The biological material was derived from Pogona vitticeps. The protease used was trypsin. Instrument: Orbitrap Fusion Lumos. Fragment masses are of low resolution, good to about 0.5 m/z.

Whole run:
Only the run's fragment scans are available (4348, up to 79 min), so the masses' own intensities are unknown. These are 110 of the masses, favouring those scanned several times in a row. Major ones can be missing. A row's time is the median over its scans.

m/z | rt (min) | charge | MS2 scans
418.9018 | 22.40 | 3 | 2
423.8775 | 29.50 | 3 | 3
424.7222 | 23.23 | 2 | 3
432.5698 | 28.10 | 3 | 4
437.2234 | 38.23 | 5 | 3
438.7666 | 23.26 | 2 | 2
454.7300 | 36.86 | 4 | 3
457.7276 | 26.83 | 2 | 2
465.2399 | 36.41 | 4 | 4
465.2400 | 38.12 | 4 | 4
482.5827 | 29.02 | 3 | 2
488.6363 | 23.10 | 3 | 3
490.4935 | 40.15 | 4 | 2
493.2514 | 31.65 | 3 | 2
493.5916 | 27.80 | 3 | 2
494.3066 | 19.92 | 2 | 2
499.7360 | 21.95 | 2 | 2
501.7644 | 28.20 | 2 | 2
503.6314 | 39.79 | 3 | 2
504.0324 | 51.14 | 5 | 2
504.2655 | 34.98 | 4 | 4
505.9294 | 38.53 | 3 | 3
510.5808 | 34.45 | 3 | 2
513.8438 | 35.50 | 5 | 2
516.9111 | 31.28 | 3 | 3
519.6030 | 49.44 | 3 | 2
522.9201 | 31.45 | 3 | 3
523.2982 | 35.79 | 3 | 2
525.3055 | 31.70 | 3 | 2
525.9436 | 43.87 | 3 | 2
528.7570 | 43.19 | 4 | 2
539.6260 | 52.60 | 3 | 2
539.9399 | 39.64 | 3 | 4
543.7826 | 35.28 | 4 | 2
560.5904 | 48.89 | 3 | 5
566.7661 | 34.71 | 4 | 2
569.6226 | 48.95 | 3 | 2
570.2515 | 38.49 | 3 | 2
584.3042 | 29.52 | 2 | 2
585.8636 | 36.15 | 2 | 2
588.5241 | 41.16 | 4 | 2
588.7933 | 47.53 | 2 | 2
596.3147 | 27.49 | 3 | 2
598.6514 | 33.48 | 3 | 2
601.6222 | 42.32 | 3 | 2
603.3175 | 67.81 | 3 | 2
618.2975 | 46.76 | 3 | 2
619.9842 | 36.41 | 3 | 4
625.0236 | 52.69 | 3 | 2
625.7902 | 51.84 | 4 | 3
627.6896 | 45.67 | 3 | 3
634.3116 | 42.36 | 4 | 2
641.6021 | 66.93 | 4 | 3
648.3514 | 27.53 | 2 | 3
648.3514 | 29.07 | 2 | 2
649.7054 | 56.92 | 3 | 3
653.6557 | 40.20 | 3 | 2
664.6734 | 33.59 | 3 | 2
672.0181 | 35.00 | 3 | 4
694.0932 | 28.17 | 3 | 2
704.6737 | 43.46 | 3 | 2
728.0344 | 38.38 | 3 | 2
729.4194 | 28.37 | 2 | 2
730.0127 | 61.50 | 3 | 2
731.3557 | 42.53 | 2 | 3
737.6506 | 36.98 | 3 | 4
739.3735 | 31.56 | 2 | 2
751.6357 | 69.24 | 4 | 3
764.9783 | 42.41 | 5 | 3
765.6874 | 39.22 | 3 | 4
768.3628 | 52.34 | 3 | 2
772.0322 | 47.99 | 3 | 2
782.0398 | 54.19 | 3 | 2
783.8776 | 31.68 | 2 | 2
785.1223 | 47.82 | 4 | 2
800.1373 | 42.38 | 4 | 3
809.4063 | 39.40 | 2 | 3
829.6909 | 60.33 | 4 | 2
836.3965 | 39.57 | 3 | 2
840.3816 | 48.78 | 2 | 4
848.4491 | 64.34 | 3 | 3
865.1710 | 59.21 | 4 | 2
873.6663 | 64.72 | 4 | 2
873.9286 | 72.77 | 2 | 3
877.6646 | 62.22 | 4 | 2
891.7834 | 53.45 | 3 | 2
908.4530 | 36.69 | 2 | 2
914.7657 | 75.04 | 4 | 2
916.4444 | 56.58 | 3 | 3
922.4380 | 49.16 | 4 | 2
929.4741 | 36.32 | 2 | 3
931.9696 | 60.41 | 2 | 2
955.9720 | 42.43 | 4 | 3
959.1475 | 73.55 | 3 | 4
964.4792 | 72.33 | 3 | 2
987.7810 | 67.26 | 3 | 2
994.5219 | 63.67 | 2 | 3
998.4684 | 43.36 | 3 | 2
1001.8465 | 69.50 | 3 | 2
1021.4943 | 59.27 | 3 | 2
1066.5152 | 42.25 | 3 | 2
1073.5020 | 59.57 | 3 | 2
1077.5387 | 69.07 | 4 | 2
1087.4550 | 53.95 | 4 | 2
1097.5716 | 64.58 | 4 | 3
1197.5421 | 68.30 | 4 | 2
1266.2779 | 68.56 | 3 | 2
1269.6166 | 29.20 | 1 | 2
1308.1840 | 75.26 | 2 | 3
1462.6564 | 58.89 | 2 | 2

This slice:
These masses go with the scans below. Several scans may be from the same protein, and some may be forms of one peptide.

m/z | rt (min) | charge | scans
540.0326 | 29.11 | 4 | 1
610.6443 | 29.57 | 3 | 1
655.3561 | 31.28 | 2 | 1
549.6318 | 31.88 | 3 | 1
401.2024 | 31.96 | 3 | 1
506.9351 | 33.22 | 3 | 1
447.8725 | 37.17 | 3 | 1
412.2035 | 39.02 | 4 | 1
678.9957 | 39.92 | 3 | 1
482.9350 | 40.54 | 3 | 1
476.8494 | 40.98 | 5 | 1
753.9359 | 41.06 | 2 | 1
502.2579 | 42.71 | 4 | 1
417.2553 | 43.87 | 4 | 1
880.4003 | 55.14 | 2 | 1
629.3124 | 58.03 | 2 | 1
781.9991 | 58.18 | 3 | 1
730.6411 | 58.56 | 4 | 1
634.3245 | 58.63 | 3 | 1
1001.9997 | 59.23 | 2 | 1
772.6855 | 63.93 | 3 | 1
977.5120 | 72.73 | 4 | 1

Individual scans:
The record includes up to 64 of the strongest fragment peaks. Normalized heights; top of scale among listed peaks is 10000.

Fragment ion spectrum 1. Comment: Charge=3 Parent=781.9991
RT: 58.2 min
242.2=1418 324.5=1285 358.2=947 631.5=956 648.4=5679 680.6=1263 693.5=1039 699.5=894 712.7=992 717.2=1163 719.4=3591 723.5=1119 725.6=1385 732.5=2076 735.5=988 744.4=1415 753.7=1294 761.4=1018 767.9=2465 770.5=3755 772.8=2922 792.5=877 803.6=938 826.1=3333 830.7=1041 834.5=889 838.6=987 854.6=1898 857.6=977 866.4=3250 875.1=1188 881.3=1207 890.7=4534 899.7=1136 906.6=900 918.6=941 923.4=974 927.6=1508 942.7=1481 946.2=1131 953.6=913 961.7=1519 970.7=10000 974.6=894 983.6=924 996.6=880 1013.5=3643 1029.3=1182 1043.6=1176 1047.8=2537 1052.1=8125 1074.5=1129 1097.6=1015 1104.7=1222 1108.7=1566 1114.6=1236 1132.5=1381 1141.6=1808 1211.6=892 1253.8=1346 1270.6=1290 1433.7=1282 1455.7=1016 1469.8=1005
Candidate peptides: {"GALYC(+57.02)EGC(+57.02)YEKFFAPEC(+57.02)SR": "firm, 99%"}
From: PDZ and LIM domain protein 5 isoform X1 (PDLIM5, A0ABM5GK33)
What each peak is:
648.4  y5
719.4  y6
866.4  y7
1013.5  y8
1141.6  y9
1270.6  y10
1433.7  y11
826.1  y13^2+
890.7  y14^2+
970.7  y15^2+
1052.1  y16^2+
1108.7  y17^2+
242.2  b3
1074.5  b9

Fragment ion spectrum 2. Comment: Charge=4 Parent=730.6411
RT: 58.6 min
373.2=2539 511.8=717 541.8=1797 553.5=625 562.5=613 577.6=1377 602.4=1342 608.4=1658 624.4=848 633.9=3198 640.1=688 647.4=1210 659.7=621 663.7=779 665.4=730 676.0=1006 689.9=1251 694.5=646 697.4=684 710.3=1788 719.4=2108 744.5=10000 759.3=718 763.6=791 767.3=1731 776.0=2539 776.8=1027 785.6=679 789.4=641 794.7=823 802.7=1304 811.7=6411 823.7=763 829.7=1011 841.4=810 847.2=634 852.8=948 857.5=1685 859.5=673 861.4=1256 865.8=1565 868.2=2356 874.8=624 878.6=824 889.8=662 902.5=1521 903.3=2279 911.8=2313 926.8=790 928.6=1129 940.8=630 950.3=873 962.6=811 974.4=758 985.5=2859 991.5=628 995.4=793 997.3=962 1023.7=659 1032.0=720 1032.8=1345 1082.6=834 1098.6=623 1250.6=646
Candidate peptides: {"ASGKPRPLTNQAESLAISLGALPPQSC(+57.02)R": "firm, 99%"}
From: Nestin (NES, A0A6J0U1R6)
What each peak is:
647.4  y5
744.5  y6
857.5  y7
928.6  y8
985.5  y9
1098.6  y10
785.6  y15^2+
694.5  b7
676.0  b13^2+
719.4  b14^2+
776.0  b15^2+
811.7  b16^2+
868.2  b17^2+
911.8  b18^2+
608.4  b18^3+
802.7  b16-18^2+
902.5  y25^3+ or b18-18^2+

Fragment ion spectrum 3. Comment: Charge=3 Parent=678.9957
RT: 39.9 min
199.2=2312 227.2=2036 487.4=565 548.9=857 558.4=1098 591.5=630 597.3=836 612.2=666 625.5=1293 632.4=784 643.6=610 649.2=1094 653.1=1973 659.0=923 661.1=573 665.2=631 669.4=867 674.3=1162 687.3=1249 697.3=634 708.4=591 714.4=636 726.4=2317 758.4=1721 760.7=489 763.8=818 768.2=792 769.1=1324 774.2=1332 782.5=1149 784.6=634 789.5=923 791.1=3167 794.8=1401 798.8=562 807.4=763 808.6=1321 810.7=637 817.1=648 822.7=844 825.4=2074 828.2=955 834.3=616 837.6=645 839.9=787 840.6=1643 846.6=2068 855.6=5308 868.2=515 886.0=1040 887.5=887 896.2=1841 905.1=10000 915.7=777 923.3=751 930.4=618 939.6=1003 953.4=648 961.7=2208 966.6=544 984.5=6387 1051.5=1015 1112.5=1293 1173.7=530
Candidate peptides: {"LLVEESDHQPEAEASQPR": "firm, 99%"}
From: Nestin (NES, A0A6J0U1R6)
What each peak is:
487.4  y4
558.4  y5
687.3  y6
887.5  y8
984.5  y9
1112.5  y10
625.5  y11^2+
726.4  y13^2+
791.1  y14^2+
855.6  y15^2+
905.1  y16^2+
961.7  y17^2+
227.2  b2
923.3  b8
1051.5  b9
669.4  y6-18
199.2  a2
758.4  y7 or a7

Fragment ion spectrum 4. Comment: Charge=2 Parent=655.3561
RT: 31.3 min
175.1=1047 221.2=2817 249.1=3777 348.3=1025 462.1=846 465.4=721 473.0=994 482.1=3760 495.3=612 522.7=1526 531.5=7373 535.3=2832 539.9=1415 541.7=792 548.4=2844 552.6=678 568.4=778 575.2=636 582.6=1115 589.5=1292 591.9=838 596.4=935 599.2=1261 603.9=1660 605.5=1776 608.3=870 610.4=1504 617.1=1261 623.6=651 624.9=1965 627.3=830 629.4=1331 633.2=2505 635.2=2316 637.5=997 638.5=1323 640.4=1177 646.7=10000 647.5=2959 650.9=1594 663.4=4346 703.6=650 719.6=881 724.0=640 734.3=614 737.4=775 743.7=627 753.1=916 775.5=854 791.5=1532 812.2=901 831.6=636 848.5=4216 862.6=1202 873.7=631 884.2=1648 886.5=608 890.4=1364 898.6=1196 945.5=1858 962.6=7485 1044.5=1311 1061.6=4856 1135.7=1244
Candidate peptides: {"TFVNGKKSMAAR": "firm, 99%"}
From: Cytochrome b-c1 complex subunit 2, mitochondrial (UQCRC2, A0A6J0U360)
What each peak is:
175.1  y1
535.3  y5
663.4  y6
791.5  y7
848.5  y8
962.6  y9
482.1  y9^2+
1061.6  y10
531.5  y10^2+
249.1  b2
348.3  b3
462.1  b4
775.5  b7
862.6  b8
1135.7  b11
568.4  b11^2+
831.6  y8-17
945.5  y9-17
629.4  b6-18
221.2  a2
646.7  precursor-18^2+

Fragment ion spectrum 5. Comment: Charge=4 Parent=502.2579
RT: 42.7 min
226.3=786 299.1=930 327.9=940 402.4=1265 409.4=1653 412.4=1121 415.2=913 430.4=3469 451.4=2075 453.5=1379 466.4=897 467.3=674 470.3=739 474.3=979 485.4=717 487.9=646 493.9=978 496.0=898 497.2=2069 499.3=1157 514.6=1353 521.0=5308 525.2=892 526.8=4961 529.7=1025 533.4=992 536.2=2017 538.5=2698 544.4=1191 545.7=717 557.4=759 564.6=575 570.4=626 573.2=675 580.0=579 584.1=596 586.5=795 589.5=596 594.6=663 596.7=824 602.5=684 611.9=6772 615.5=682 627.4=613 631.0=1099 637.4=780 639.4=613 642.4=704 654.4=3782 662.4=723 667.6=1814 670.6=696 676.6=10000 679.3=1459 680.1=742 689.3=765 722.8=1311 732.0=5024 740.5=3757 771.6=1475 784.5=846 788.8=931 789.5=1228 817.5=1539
Candidate peptides: {"KTTVPQEFQREEMVQR": "firm, 99%"}
From: Nestin (NES, A0A6J0U1R6)
What each peak is:
402.4  y3
533.4  y4
662.4  y5
474.3  y7^2+
538.5  y8^2+
611.9  y9^2+
676.6  y10^2+
740.5  y11^2+
788.8  y12^2+
430.4  b4
784.5  b7
466.4  b8^2+
637.4  b6-18

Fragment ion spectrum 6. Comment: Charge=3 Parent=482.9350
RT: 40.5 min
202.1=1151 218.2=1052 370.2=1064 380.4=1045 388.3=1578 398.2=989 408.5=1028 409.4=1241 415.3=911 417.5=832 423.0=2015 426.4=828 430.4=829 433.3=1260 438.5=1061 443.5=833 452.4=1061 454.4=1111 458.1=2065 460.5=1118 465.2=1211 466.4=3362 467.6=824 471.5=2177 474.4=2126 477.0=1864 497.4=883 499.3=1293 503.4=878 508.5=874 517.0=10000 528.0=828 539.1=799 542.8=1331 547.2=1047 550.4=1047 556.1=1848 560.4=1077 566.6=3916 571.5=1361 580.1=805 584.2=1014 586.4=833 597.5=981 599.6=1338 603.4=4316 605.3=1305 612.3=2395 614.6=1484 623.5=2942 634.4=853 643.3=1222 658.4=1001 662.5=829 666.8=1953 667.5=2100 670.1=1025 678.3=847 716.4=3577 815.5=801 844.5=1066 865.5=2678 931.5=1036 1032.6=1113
Candidate peptides: {"GGSNVTSKLSQAVAK": "firm, 99%"}
From: Cytochrome b-c1 complex subunit 2, mitochondrial (UQCRC2, A0A6J0U360)
What each peak is:
218.2  y2
388.3  y4
603.4  y6
716.4  y7
1032.6  y10
517.0  y10^2+
566.6  y11^2+
623.5  y12^2+
202.1  b3
415.3  b5
398.2  b5-17
423.0  y8^2+ or b9^2+
466.4  y9^2+ or b10^2+
499.3  y5-17 or b6-17
844.5  y8 or b9
931.5  b10 or y9

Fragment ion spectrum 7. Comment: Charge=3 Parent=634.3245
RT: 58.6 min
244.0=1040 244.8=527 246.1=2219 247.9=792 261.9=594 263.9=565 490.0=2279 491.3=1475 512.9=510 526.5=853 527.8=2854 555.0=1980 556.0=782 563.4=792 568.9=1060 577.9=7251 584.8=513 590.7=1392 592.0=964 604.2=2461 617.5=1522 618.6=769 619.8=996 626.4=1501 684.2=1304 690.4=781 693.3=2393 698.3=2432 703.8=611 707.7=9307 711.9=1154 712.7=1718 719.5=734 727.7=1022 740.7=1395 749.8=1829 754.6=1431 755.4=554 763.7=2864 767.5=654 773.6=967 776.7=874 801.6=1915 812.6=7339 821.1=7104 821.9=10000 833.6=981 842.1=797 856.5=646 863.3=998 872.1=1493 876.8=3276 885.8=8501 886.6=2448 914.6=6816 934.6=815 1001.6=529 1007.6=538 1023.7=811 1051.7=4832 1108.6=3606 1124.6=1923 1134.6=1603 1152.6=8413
Candidate peptides: {"SMAARGNLIHTPYLDEL": "firm, 99%"}
From: Cytochrome b-c1 complex subunit 2, mitochondrial (UQCRC2, A0A6J0U360)
What each peak is:
693.3  y12^2+
842.1  y15^2+
801.6  b8
914.6  b9
1051.7  b10
526.5  b10^2+
1152.6  b11
763.7  b14^2+
821.1  b15^2+
885.8  b16^2+
754.6  b14-18^2+
876.8  b16-18^2+

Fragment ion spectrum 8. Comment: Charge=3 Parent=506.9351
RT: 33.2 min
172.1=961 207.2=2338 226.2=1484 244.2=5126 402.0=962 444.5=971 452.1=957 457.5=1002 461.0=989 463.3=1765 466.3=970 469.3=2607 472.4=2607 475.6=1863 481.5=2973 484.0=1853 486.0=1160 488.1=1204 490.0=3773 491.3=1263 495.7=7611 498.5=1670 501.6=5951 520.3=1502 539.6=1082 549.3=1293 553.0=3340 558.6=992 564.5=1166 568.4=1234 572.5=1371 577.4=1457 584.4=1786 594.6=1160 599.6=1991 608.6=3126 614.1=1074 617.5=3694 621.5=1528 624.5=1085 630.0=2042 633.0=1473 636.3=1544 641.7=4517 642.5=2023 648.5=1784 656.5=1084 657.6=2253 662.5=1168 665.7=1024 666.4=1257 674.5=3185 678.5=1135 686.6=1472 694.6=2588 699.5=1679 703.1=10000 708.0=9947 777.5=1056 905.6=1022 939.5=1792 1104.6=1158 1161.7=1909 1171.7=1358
Candidate peptides: {"NGNEAQKEKYLPK": "firm, 99%"}
From: Isovaleryl-CoA dehydrogenase, mitochondrial (IVD, A0A6J0TSV5)
What each peak is:
244.2  y2
520.3  y4
648.5  y5
777.5  y6
905.6  y7
1104.6  y9
553.0  y9^2+
617.5  y10^2+
674.5  y11^2+
703.1  y12^2+
172.1  b2
486.0  b5
614.1  b6
226.2  y2-18
608.6  y10-18^2+
491.3  b9-18^2+

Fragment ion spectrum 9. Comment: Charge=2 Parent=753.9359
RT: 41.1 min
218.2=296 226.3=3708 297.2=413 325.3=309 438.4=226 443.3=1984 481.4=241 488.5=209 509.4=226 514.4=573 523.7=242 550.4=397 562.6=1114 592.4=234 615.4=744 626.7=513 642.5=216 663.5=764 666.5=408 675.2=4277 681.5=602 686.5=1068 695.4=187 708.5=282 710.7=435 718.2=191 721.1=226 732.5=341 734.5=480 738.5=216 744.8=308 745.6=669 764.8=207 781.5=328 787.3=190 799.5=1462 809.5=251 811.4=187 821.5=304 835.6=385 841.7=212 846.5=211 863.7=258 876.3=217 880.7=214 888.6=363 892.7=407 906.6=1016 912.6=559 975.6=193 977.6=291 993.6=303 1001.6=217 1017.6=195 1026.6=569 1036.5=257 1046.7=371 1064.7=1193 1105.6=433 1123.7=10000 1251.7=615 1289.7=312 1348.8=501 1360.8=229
Candidate peptides: {"SAPKPNILATAPQAK": "firm, 99%"}
From: Cytochrome b-c1 complex subunit 2, mitochondrial (UQCRC2, A0A6J0U360)
What each peak is:
218.2  y2
443.3  y4
514.4  y5
615.4  y6
686.5  y7
799.5  y8
912.6  y9
1026.6  y10
1123.7  y11
562.6  y11^2+
1251.7  y12
1348.8  y13
675.2  y13^2+
481.4  b5
708.5  b7
821.5  b8
892.7  b9
993.6  b10
1064.7  b11
1289.7  b13
1360.8  b14
781.5  y8-18
1105.6  y11-18
975.6  b10-18
1046.7  b11-18

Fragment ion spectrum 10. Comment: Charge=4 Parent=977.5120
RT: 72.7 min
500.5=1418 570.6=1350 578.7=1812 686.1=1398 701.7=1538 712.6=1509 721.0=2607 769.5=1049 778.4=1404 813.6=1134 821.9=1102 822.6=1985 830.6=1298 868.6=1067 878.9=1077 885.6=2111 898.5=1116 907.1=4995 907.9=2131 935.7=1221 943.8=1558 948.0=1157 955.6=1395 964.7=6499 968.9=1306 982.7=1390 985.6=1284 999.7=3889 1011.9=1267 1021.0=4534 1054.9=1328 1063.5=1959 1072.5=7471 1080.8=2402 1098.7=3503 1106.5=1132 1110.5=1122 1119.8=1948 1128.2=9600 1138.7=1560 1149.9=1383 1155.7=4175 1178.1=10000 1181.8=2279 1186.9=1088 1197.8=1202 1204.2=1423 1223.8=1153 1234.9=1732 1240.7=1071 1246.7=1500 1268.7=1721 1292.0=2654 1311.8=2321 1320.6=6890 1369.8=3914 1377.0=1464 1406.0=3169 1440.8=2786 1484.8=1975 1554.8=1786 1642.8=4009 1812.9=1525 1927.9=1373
Candidate peptides: {"LSDGGKAANANVGIGDIVLTIDGISADGMTHLEAQNKIK": "firm, 99%"}
From: PDZ and LIM domain protein 5 isoform X1 (PDLIM5, A0ABM5GK33)
What each peak is:
701.7  y6
830.6  y7
943.8  y8
1080.8  y9
1181.8  y10
1369.8  y12
1484.8  y13
1642.8  y15
878.9  y16^2+
1812.9  y17
907.1  y17^2+
964.7  y18^2+
1021.0  y19^2+
1128.2  y21^2+
1178.1  y22^2+
1292.0  y24^2+
1320.6  y25^2+
1377.0  y26^2+
885.6  b10
999.7  b11
500.5  b11^2+
1098.7  b12
1155.7  b13
578.7  b13^2+
1268.7  b14
1440.8  b16
721.0  b16^2+
868.6  b10-17
1138.7  b13-17

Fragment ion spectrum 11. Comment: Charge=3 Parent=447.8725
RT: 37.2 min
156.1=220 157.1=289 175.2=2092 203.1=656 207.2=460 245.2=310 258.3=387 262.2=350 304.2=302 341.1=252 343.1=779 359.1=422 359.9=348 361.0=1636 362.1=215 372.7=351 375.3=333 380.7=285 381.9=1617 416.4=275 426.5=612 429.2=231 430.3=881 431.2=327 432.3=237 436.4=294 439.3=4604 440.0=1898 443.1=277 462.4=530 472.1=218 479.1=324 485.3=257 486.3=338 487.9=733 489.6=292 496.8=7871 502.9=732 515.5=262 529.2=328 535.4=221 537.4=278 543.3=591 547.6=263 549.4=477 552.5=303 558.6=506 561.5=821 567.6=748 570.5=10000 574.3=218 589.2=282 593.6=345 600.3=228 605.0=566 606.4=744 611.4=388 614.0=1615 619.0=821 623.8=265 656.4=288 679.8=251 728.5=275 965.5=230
Candidate peptides: {"DSFDDRGSSLSR": "firm, 99%"}
From: Matrin-3 isoform X1 (MATR3, A0A6J0T8A5)
What each peak is:
175.2  y1
262.2  y2
375.3  y3
462.4  y4
549.4  y5
606.4  y6
381.9  y7^2+
439.3  y8^2+
496.8  y9^2+
570.5  y10^2+
614.0  y11^2+
203.1  b2
245.2  y2-17
430.3  y8-18^2+
561.5  y10-18^2+

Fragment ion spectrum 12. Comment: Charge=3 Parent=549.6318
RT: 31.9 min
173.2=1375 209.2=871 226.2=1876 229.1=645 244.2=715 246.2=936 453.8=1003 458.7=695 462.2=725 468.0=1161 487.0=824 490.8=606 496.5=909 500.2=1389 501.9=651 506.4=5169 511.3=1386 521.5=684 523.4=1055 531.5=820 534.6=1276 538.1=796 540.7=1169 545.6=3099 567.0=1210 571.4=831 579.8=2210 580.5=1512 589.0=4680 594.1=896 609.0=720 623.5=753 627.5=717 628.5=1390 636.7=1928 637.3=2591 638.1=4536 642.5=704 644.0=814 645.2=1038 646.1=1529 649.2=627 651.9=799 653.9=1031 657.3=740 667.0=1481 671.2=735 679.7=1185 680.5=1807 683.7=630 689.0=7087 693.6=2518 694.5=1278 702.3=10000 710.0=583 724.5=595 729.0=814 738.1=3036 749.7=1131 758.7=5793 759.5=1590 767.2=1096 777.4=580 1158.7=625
Candidate peptides: {"DKPLC(+57.02)KKHAHSVNI": "firm, 99%"}
From: PDZ and LIM domain protein 5 isoform X1 (PDLIM5, A0ABM5GK33)
What each peak is:
246.2  y2
777.4  y7
653.9  y11^2+
702.3  y12^2+
244.2  b2
651.9  b11^2+
758.7  b13^2+
506.4  b13^3+
229.1  y2-17
226.2  b2-18
724.5  b6-18

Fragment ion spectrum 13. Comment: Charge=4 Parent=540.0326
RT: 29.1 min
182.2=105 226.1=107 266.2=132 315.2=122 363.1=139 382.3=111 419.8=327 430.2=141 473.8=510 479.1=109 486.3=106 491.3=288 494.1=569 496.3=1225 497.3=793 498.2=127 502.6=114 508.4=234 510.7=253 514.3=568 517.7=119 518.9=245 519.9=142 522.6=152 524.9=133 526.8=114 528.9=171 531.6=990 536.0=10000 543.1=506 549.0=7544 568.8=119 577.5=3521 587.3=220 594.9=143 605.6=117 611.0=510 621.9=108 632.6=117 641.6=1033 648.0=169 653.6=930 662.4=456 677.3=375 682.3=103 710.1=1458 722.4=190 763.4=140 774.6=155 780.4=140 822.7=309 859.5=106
Candidate peptides: {"QAKADPQHKPHRQMLSER": "firm, 98%"}
From: Atypical kinase COQ8A, mitochondrial (COQ8A, A0A6J0UWB3)
What each peak is:
577.5  y9^2+
641.6  y10^2+
710.1  y11^2+
473.8  y11^3+
822.7  y13^2+
549.0  y13^3+
587.3  y14^3+
653.6  y16^3+
677.3  y17^3+
514.3  b5
508.4  b13^3+
496.3  b5-18

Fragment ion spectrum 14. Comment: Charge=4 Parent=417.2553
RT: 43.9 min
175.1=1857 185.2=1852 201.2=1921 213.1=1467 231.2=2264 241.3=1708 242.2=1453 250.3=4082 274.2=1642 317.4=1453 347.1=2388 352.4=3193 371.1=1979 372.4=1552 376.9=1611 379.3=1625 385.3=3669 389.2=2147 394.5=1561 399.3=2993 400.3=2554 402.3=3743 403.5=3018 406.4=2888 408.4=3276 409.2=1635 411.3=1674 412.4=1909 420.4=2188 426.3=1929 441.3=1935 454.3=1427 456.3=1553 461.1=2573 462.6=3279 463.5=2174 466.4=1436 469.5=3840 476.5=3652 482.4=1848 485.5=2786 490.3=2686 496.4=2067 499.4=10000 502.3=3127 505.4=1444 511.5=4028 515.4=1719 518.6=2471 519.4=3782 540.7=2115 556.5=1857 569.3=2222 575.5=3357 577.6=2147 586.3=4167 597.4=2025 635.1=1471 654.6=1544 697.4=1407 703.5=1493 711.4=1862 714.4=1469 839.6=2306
Candidate peptides: {"LKIDKAVALQSPQVR": "firm, 99%"}
From: Cytochrome b-c1 complex subunit 2, mitochondrial (UQCRC2, A0A6J0U360)
What each peak is:
175.1  y1
274.2  y2
402.3  y3
499.4  y4
250.3  y4^2+
586.3  y5
714.4  y6
839.6  b8
420.4  b8^2+
482.4  y4-17
575.5  b11-18^2+
697.4  y6-17 or b13^2+

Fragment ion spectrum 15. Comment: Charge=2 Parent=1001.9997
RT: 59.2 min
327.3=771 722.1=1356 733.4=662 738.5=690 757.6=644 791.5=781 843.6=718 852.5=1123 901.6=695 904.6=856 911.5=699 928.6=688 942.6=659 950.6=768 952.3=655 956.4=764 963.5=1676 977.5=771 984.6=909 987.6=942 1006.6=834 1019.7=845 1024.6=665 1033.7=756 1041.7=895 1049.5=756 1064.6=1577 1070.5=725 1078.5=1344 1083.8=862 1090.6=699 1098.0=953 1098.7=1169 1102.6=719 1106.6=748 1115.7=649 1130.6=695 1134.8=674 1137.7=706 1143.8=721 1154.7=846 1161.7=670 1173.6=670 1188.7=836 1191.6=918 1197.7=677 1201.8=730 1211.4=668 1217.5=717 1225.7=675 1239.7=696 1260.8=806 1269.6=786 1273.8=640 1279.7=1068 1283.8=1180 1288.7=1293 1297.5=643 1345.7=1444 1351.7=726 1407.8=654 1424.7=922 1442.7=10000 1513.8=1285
Candidate peptides: {"VLNYAPGPLDTEMQEVAR": "firm, 99%"}
From: Sepiapterin reductase (SPR, A0ABM5GKY8)
What each peak is:
733.4  y6
963.5  y8
1078.5  y9
1191.6  y10
1288.7  y11
1345.7  y12
1442.7  y13
722.1  y13^2+
1513.8  y14
757.6  y14^2+
1173.6  y10-18
1424.7  y13-18

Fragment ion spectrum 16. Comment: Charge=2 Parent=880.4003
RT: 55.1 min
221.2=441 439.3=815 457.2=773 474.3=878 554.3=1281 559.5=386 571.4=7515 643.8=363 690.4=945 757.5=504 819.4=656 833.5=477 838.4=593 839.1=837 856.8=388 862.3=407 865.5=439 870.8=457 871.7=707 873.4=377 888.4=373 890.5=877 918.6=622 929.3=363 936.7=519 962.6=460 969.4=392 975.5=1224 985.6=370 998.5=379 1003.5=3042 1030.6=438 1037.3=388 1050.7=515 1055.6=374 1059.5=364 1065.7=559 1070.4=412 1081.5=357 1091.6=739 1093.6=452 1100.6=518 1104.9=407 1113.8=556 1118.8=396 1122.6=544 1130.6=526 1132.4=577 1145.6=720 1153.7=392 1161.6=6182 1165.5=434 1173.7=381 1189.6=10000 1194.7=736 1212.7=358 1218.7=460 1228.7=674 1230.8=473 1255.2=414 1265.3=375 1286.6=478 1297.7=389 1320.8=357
Candidate peptides: {"FRAEADEALWPPEDN": "good, 90%"}
From: Nestin (NES, A0A6J0U1R6)
What each peak is:
474.3  y4
571.4  y5
757.5  y6
690.4  b6
819.4  b7
890.5  b8
1003.5  b9
1189.6  b10
1286.6  b11
457.2  y4-17
554.3  y5-17
873.4  b8-17
985.6  b9-18
975.5  a9

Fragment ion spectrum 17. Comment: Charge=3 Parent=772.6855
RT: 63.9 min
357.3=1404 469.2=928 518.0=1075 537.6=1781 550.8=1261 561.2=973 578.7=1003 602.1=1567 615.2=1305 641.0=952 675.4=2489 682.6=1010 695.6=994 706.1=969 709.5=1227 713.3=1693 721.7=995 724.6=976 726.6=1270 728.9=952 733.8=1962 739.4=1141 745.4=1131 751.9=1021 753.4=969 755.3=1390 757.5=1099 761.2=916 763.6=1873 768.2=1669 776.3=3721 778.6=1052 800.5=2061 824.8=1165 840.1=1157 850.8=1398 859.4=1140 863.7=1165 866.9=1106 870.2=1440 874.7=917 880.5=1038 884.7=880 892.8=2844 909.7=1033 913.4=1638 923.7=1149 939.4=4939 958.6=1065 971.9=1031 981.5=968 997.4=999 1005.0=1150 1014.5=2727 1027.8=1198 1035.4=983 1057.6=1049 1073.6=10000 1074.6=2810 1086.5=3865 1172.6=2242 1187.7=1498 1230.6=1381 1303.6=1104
Candidate peptides: {"TGFYC(+57.02)KLC(+57.02)SLFYTNEDAAR": "good, 90%"}
From: Matrin-3 isoform X1 (MATR3, A0A6J0T8A5)
What each peak is:
561.2  y5
675.4  y6
776.3  y7
939.4  y8
1086.5  y9
469.2  b4
1230.6  b10

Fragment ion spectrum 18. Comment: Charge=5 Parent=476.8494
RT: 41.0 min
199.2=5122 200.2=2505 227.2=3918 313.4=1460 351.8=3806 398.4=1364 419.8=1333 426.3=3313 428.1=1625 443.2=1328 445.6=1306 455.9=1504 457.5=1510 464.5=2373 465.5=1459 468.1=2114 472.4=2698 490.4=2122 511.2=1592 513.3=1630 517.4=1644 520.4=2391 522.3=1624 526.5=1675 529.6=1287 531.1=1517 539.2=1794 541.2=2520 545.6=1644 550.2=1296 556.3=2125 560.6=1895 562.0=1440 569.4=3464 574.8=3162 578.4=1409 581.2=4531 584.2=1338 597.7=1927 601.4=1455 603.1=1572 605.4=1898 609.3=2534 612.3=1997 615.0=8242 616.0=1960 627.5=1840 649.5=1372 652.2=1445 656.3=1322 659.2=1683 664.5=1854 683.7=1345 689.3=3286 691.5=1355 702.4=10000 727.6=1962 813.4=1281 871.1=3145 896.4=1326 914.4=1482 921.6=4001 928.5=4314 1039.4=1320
Candidate peptides: {"ILAQITGTEHMKEPEPDNTKK": "firm, 99%"}
From: PDZ and LIM domain protein 5 isoform X1 (PDLIM5, A0ABM5GK33)
What each peak is:
490.4  y4
605.4  y5
702.4  y6
351.8  y6^2+
928.5  y8
659.2  y11^2+
727.6  y12^2+
871.1  y15^2+
581.2  y15^3+
921.6  y16^2+
615.0  y16^3+
227.2  b2
426.3  b4
522.3  b5-17
199.2  a2

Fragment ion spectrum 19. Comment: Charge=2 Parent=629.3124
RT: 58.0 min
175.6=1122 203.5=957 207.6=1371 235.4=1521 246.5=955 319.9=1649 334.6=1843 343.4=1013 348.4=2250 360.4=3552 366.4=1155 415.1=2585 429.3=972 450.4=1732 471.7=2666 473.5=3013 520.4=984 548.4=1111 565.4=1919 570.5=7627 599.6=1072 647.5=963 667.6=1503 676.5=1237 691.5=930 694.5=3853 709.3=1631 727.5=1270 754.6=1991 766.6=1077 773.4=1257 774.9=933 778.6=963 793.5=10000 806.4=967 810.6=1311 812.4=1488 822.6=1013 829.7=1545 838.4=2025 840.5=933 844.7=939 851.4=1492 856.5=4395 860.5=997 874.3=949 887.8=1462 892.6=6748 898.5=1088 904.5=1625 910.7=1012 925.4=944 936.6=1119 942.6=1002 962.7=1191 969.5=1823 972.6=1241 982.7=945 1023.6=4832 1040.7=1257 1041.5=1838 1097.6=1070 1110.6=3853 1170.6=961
Candidate peptides: {"FSMVVEDGFVK": "firm, 99%"}
From: Peroxiredoxin-5 (PRDX5, A0A6J0UH51)
What each peak is:
450.4  y4
565.4  y5
694.5  y6
793.5  y7
892.6  y8
1023.6  y9
1110.6  y10
366.4  b3
548.4  y5-17
676.5  y6-18

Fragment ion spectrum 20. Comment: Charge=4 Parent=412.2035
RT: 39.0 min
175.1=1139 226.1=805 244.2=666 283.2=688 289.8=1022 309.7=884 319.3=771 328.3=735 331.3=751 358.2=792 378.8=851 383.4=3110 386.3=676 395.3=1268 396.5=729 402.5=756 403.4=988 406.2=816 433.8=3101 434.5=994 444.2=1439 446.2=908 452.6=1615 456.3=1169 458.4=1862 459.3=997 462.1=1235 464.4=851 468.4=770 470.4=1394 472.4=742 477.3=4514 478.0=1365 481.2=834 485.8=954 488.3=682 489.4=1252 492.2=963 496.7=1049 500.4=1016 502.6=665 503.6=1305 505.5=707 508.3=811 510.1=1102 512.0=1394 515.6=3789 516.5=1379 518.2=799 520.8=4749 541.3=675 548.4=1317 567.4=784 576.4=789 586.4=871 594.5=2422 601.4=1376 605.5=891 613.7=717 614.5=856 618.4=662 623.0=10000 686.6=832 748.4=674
Candidate peptides: {"TGDKGFSSTFTGERR": "firm, 99%"}
From: Corrinoid adenosyltransferase MMAB (MMAB, A0A6J0UBW0)
What each peak is:
175.1  y1
331.3  y2
618.4  y5
383.4  y6^2+
433.8  y7^2+
477.3  y8^2+
520.8  y9^2+
594.5  y10^2+
623.0  y11^2+
515.6  y14^3+
748.4  y6-17

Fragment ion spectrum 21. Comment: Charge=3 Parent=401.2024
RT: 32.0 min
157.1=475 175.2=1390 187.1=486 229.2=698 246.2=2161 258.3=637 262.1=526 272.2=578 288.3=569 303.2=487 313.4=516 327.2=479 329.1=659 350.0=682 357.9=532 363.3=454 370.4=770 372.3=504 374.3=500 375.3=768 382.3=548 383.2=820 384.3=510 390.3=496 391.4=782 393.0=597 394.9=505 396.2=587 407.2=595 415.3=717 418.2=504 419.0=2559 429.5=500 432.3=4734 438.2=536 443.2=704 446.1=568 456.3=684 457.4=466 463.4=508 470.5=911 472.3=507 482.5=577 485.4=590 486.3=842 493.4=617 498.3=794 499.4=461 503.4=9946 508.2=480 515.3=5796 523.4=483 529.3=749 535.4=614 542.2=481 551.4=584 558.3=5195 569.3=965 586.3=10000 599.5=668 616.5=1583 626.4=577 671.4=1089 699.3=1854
Candidate peptides: {"REDNALAGEAR": "firm, 99%"}
From: Nestin (NES, A0A6J0U1R6)
What each peak is:
175.2  y1
246.2  y2
375.3  y3
432.3  y4
503.4  y5
616.5  y6
515.3  b4
586.3  b5
699.3  b6
486.3  y5-17
383.2  b3-18
498.3  b4-17
569.3  b5-17
671.4  a6

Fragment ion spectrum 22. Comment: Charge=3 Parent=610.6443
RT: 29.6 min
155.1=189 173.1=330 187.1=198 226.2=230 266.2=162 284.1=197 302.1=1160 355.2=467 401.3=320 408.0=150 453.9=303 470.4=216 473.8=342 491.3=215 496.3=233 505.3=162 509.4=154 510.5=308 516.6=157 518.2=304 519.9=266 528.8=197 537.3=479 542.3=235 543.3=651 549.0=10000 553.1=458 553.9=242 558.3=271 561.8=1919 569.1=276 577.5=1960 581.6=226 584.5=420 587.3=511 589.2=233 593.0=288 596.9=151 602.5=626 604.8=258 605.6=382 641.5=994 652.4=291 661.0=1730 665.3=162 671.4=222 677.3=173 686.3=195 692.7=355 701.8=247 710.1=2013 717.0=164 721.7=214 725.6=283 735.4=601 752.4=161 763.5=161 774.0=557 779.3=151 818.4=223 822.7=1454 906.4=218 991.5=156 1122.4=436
Compared with scan 13, this peptide measures about 327.19 Da lighter. Recurring here: scan 13's y9^2+, y10^2+, y11^2+ and y13^2+.
Candidate peptides: {"ADPQHKPHRQMLSER": "firm, 99%"}
From: Atypical kinase COQ8A, mitochondrial (COQ8A, A0A6J0UWB3)
What each peak is:
577.5  y9^2+
641.5  y10^2+
710.1  y11^2+
774.0  y12^2+
822.7  y13^2+
549.0  y13^3+ or b5
604.8  precursor-18^3+

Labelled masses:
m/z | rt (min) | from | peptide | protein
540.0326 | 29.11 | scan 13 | QAKADPQHKPHRQMLSER | COQ8A
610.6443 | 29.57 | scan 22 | ADPQHKPHRQMLSER | COQ8A
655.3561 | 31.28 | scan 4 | TFVNGKKSMAAR | UQCRC2
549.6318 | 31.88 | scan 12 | DKPLC(+57.02)KKHAHSVNI | PDLIM5
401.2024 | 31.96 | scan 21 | REDNALAGEAR | NES
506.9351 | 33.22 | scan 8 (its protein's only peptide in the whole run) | NGNEAQKEKYLPK | IVD (rests on one peptide)
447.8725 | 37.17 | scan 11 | DSFDDRGSSLSR | MATR3
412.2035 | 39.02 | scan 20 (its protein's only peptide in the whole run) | TGDKGFSSTFTGERR | MMAB (rests on one peptide)
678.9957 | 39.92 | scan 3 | LLVEESDHQPEAEASQPR | NES
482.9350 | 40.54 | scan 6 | GGSNVTSKLSQAVAK | UQCRC2
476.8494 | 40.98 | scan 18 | ILAQITGTEHMKEPEPDNTKK | PDLIM5
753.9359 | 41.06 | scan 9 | SAPKPNILATAPQAK | UQCRC2
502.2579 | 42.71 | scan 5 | KTTVPQEFQREEMVQR | NES
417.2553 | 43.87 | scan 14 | LKIDKAVALQSPQVR | UQCRC2
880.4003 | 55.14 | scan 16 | FRAEADEALWPPEDN | NES
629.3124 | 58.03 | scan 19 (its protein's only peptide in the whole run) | FSMVVEDGFVK | PRDX5 (rests on one peptide)
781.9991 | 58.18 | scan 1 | GALYC(+57.02)EGC(+57.02)YEKFFAPEC(+57.02)SR | PDLIM5
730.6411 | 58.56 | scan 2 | ASGKPRPLTNQAESLAISLGALPPQSC(+57.02)R | NES
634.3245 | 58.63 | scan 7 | SMAARGNLIHTPYLDEL | UQCRC2
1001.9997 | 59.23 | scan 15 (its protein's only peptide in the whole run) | VLNYAPGPLDTEMQEVAR | SPR (rests on one peptide)
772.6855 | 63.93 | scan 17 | TGFYC(+57.02)KLC(+57.02)SLFYTNEDAAR | MATR3
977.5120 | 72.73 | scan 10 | LSDGGKAANANVGIGDIVLTIDGISADGMTHLEAQNKIK | PDLIM5

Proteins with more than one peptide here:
- Scans 1, 10, 12 and 18: 4 peptides of PDZ and LIM domain protein 5 isoform X1 (PDLIM5, A0ABM5GK33). These scans cover residues 33-71, 303-323, 766-784 and 886-899 of its 899 residues.
- Scans 2, 3, 5, 16 and 21: 5 peptides of Nestin (NES, A0A6J0U1R6). These scans cover residues 372-399, 898-908, 1560-1577, 1855-1870 and 1957-1971 of its 1971 residues.
- Scans 4, 6, 7, 9 and 14: 5 peptides of Cytochrome b-c1 complex subunit 2, mitochondrial (UQCRC2, A0A6J0U360). These scans cover residues 20-34, 162-176, 305-319 and 434-457 of its 457 residues.
- Scans 11 and 17: 2 peptides of Matrin-3 isoform X1 (MATR3, A0A6J0T8A5). These scans cover residues 188-199 and 836-854 of its 883 residues.
- Scans 13 and 22: 2 peptides of Atypical kinase COQ8A, mitochondrial (COQ8A, A0A6J0UWB3). These scans cover residues 184-201 of its 649 residues.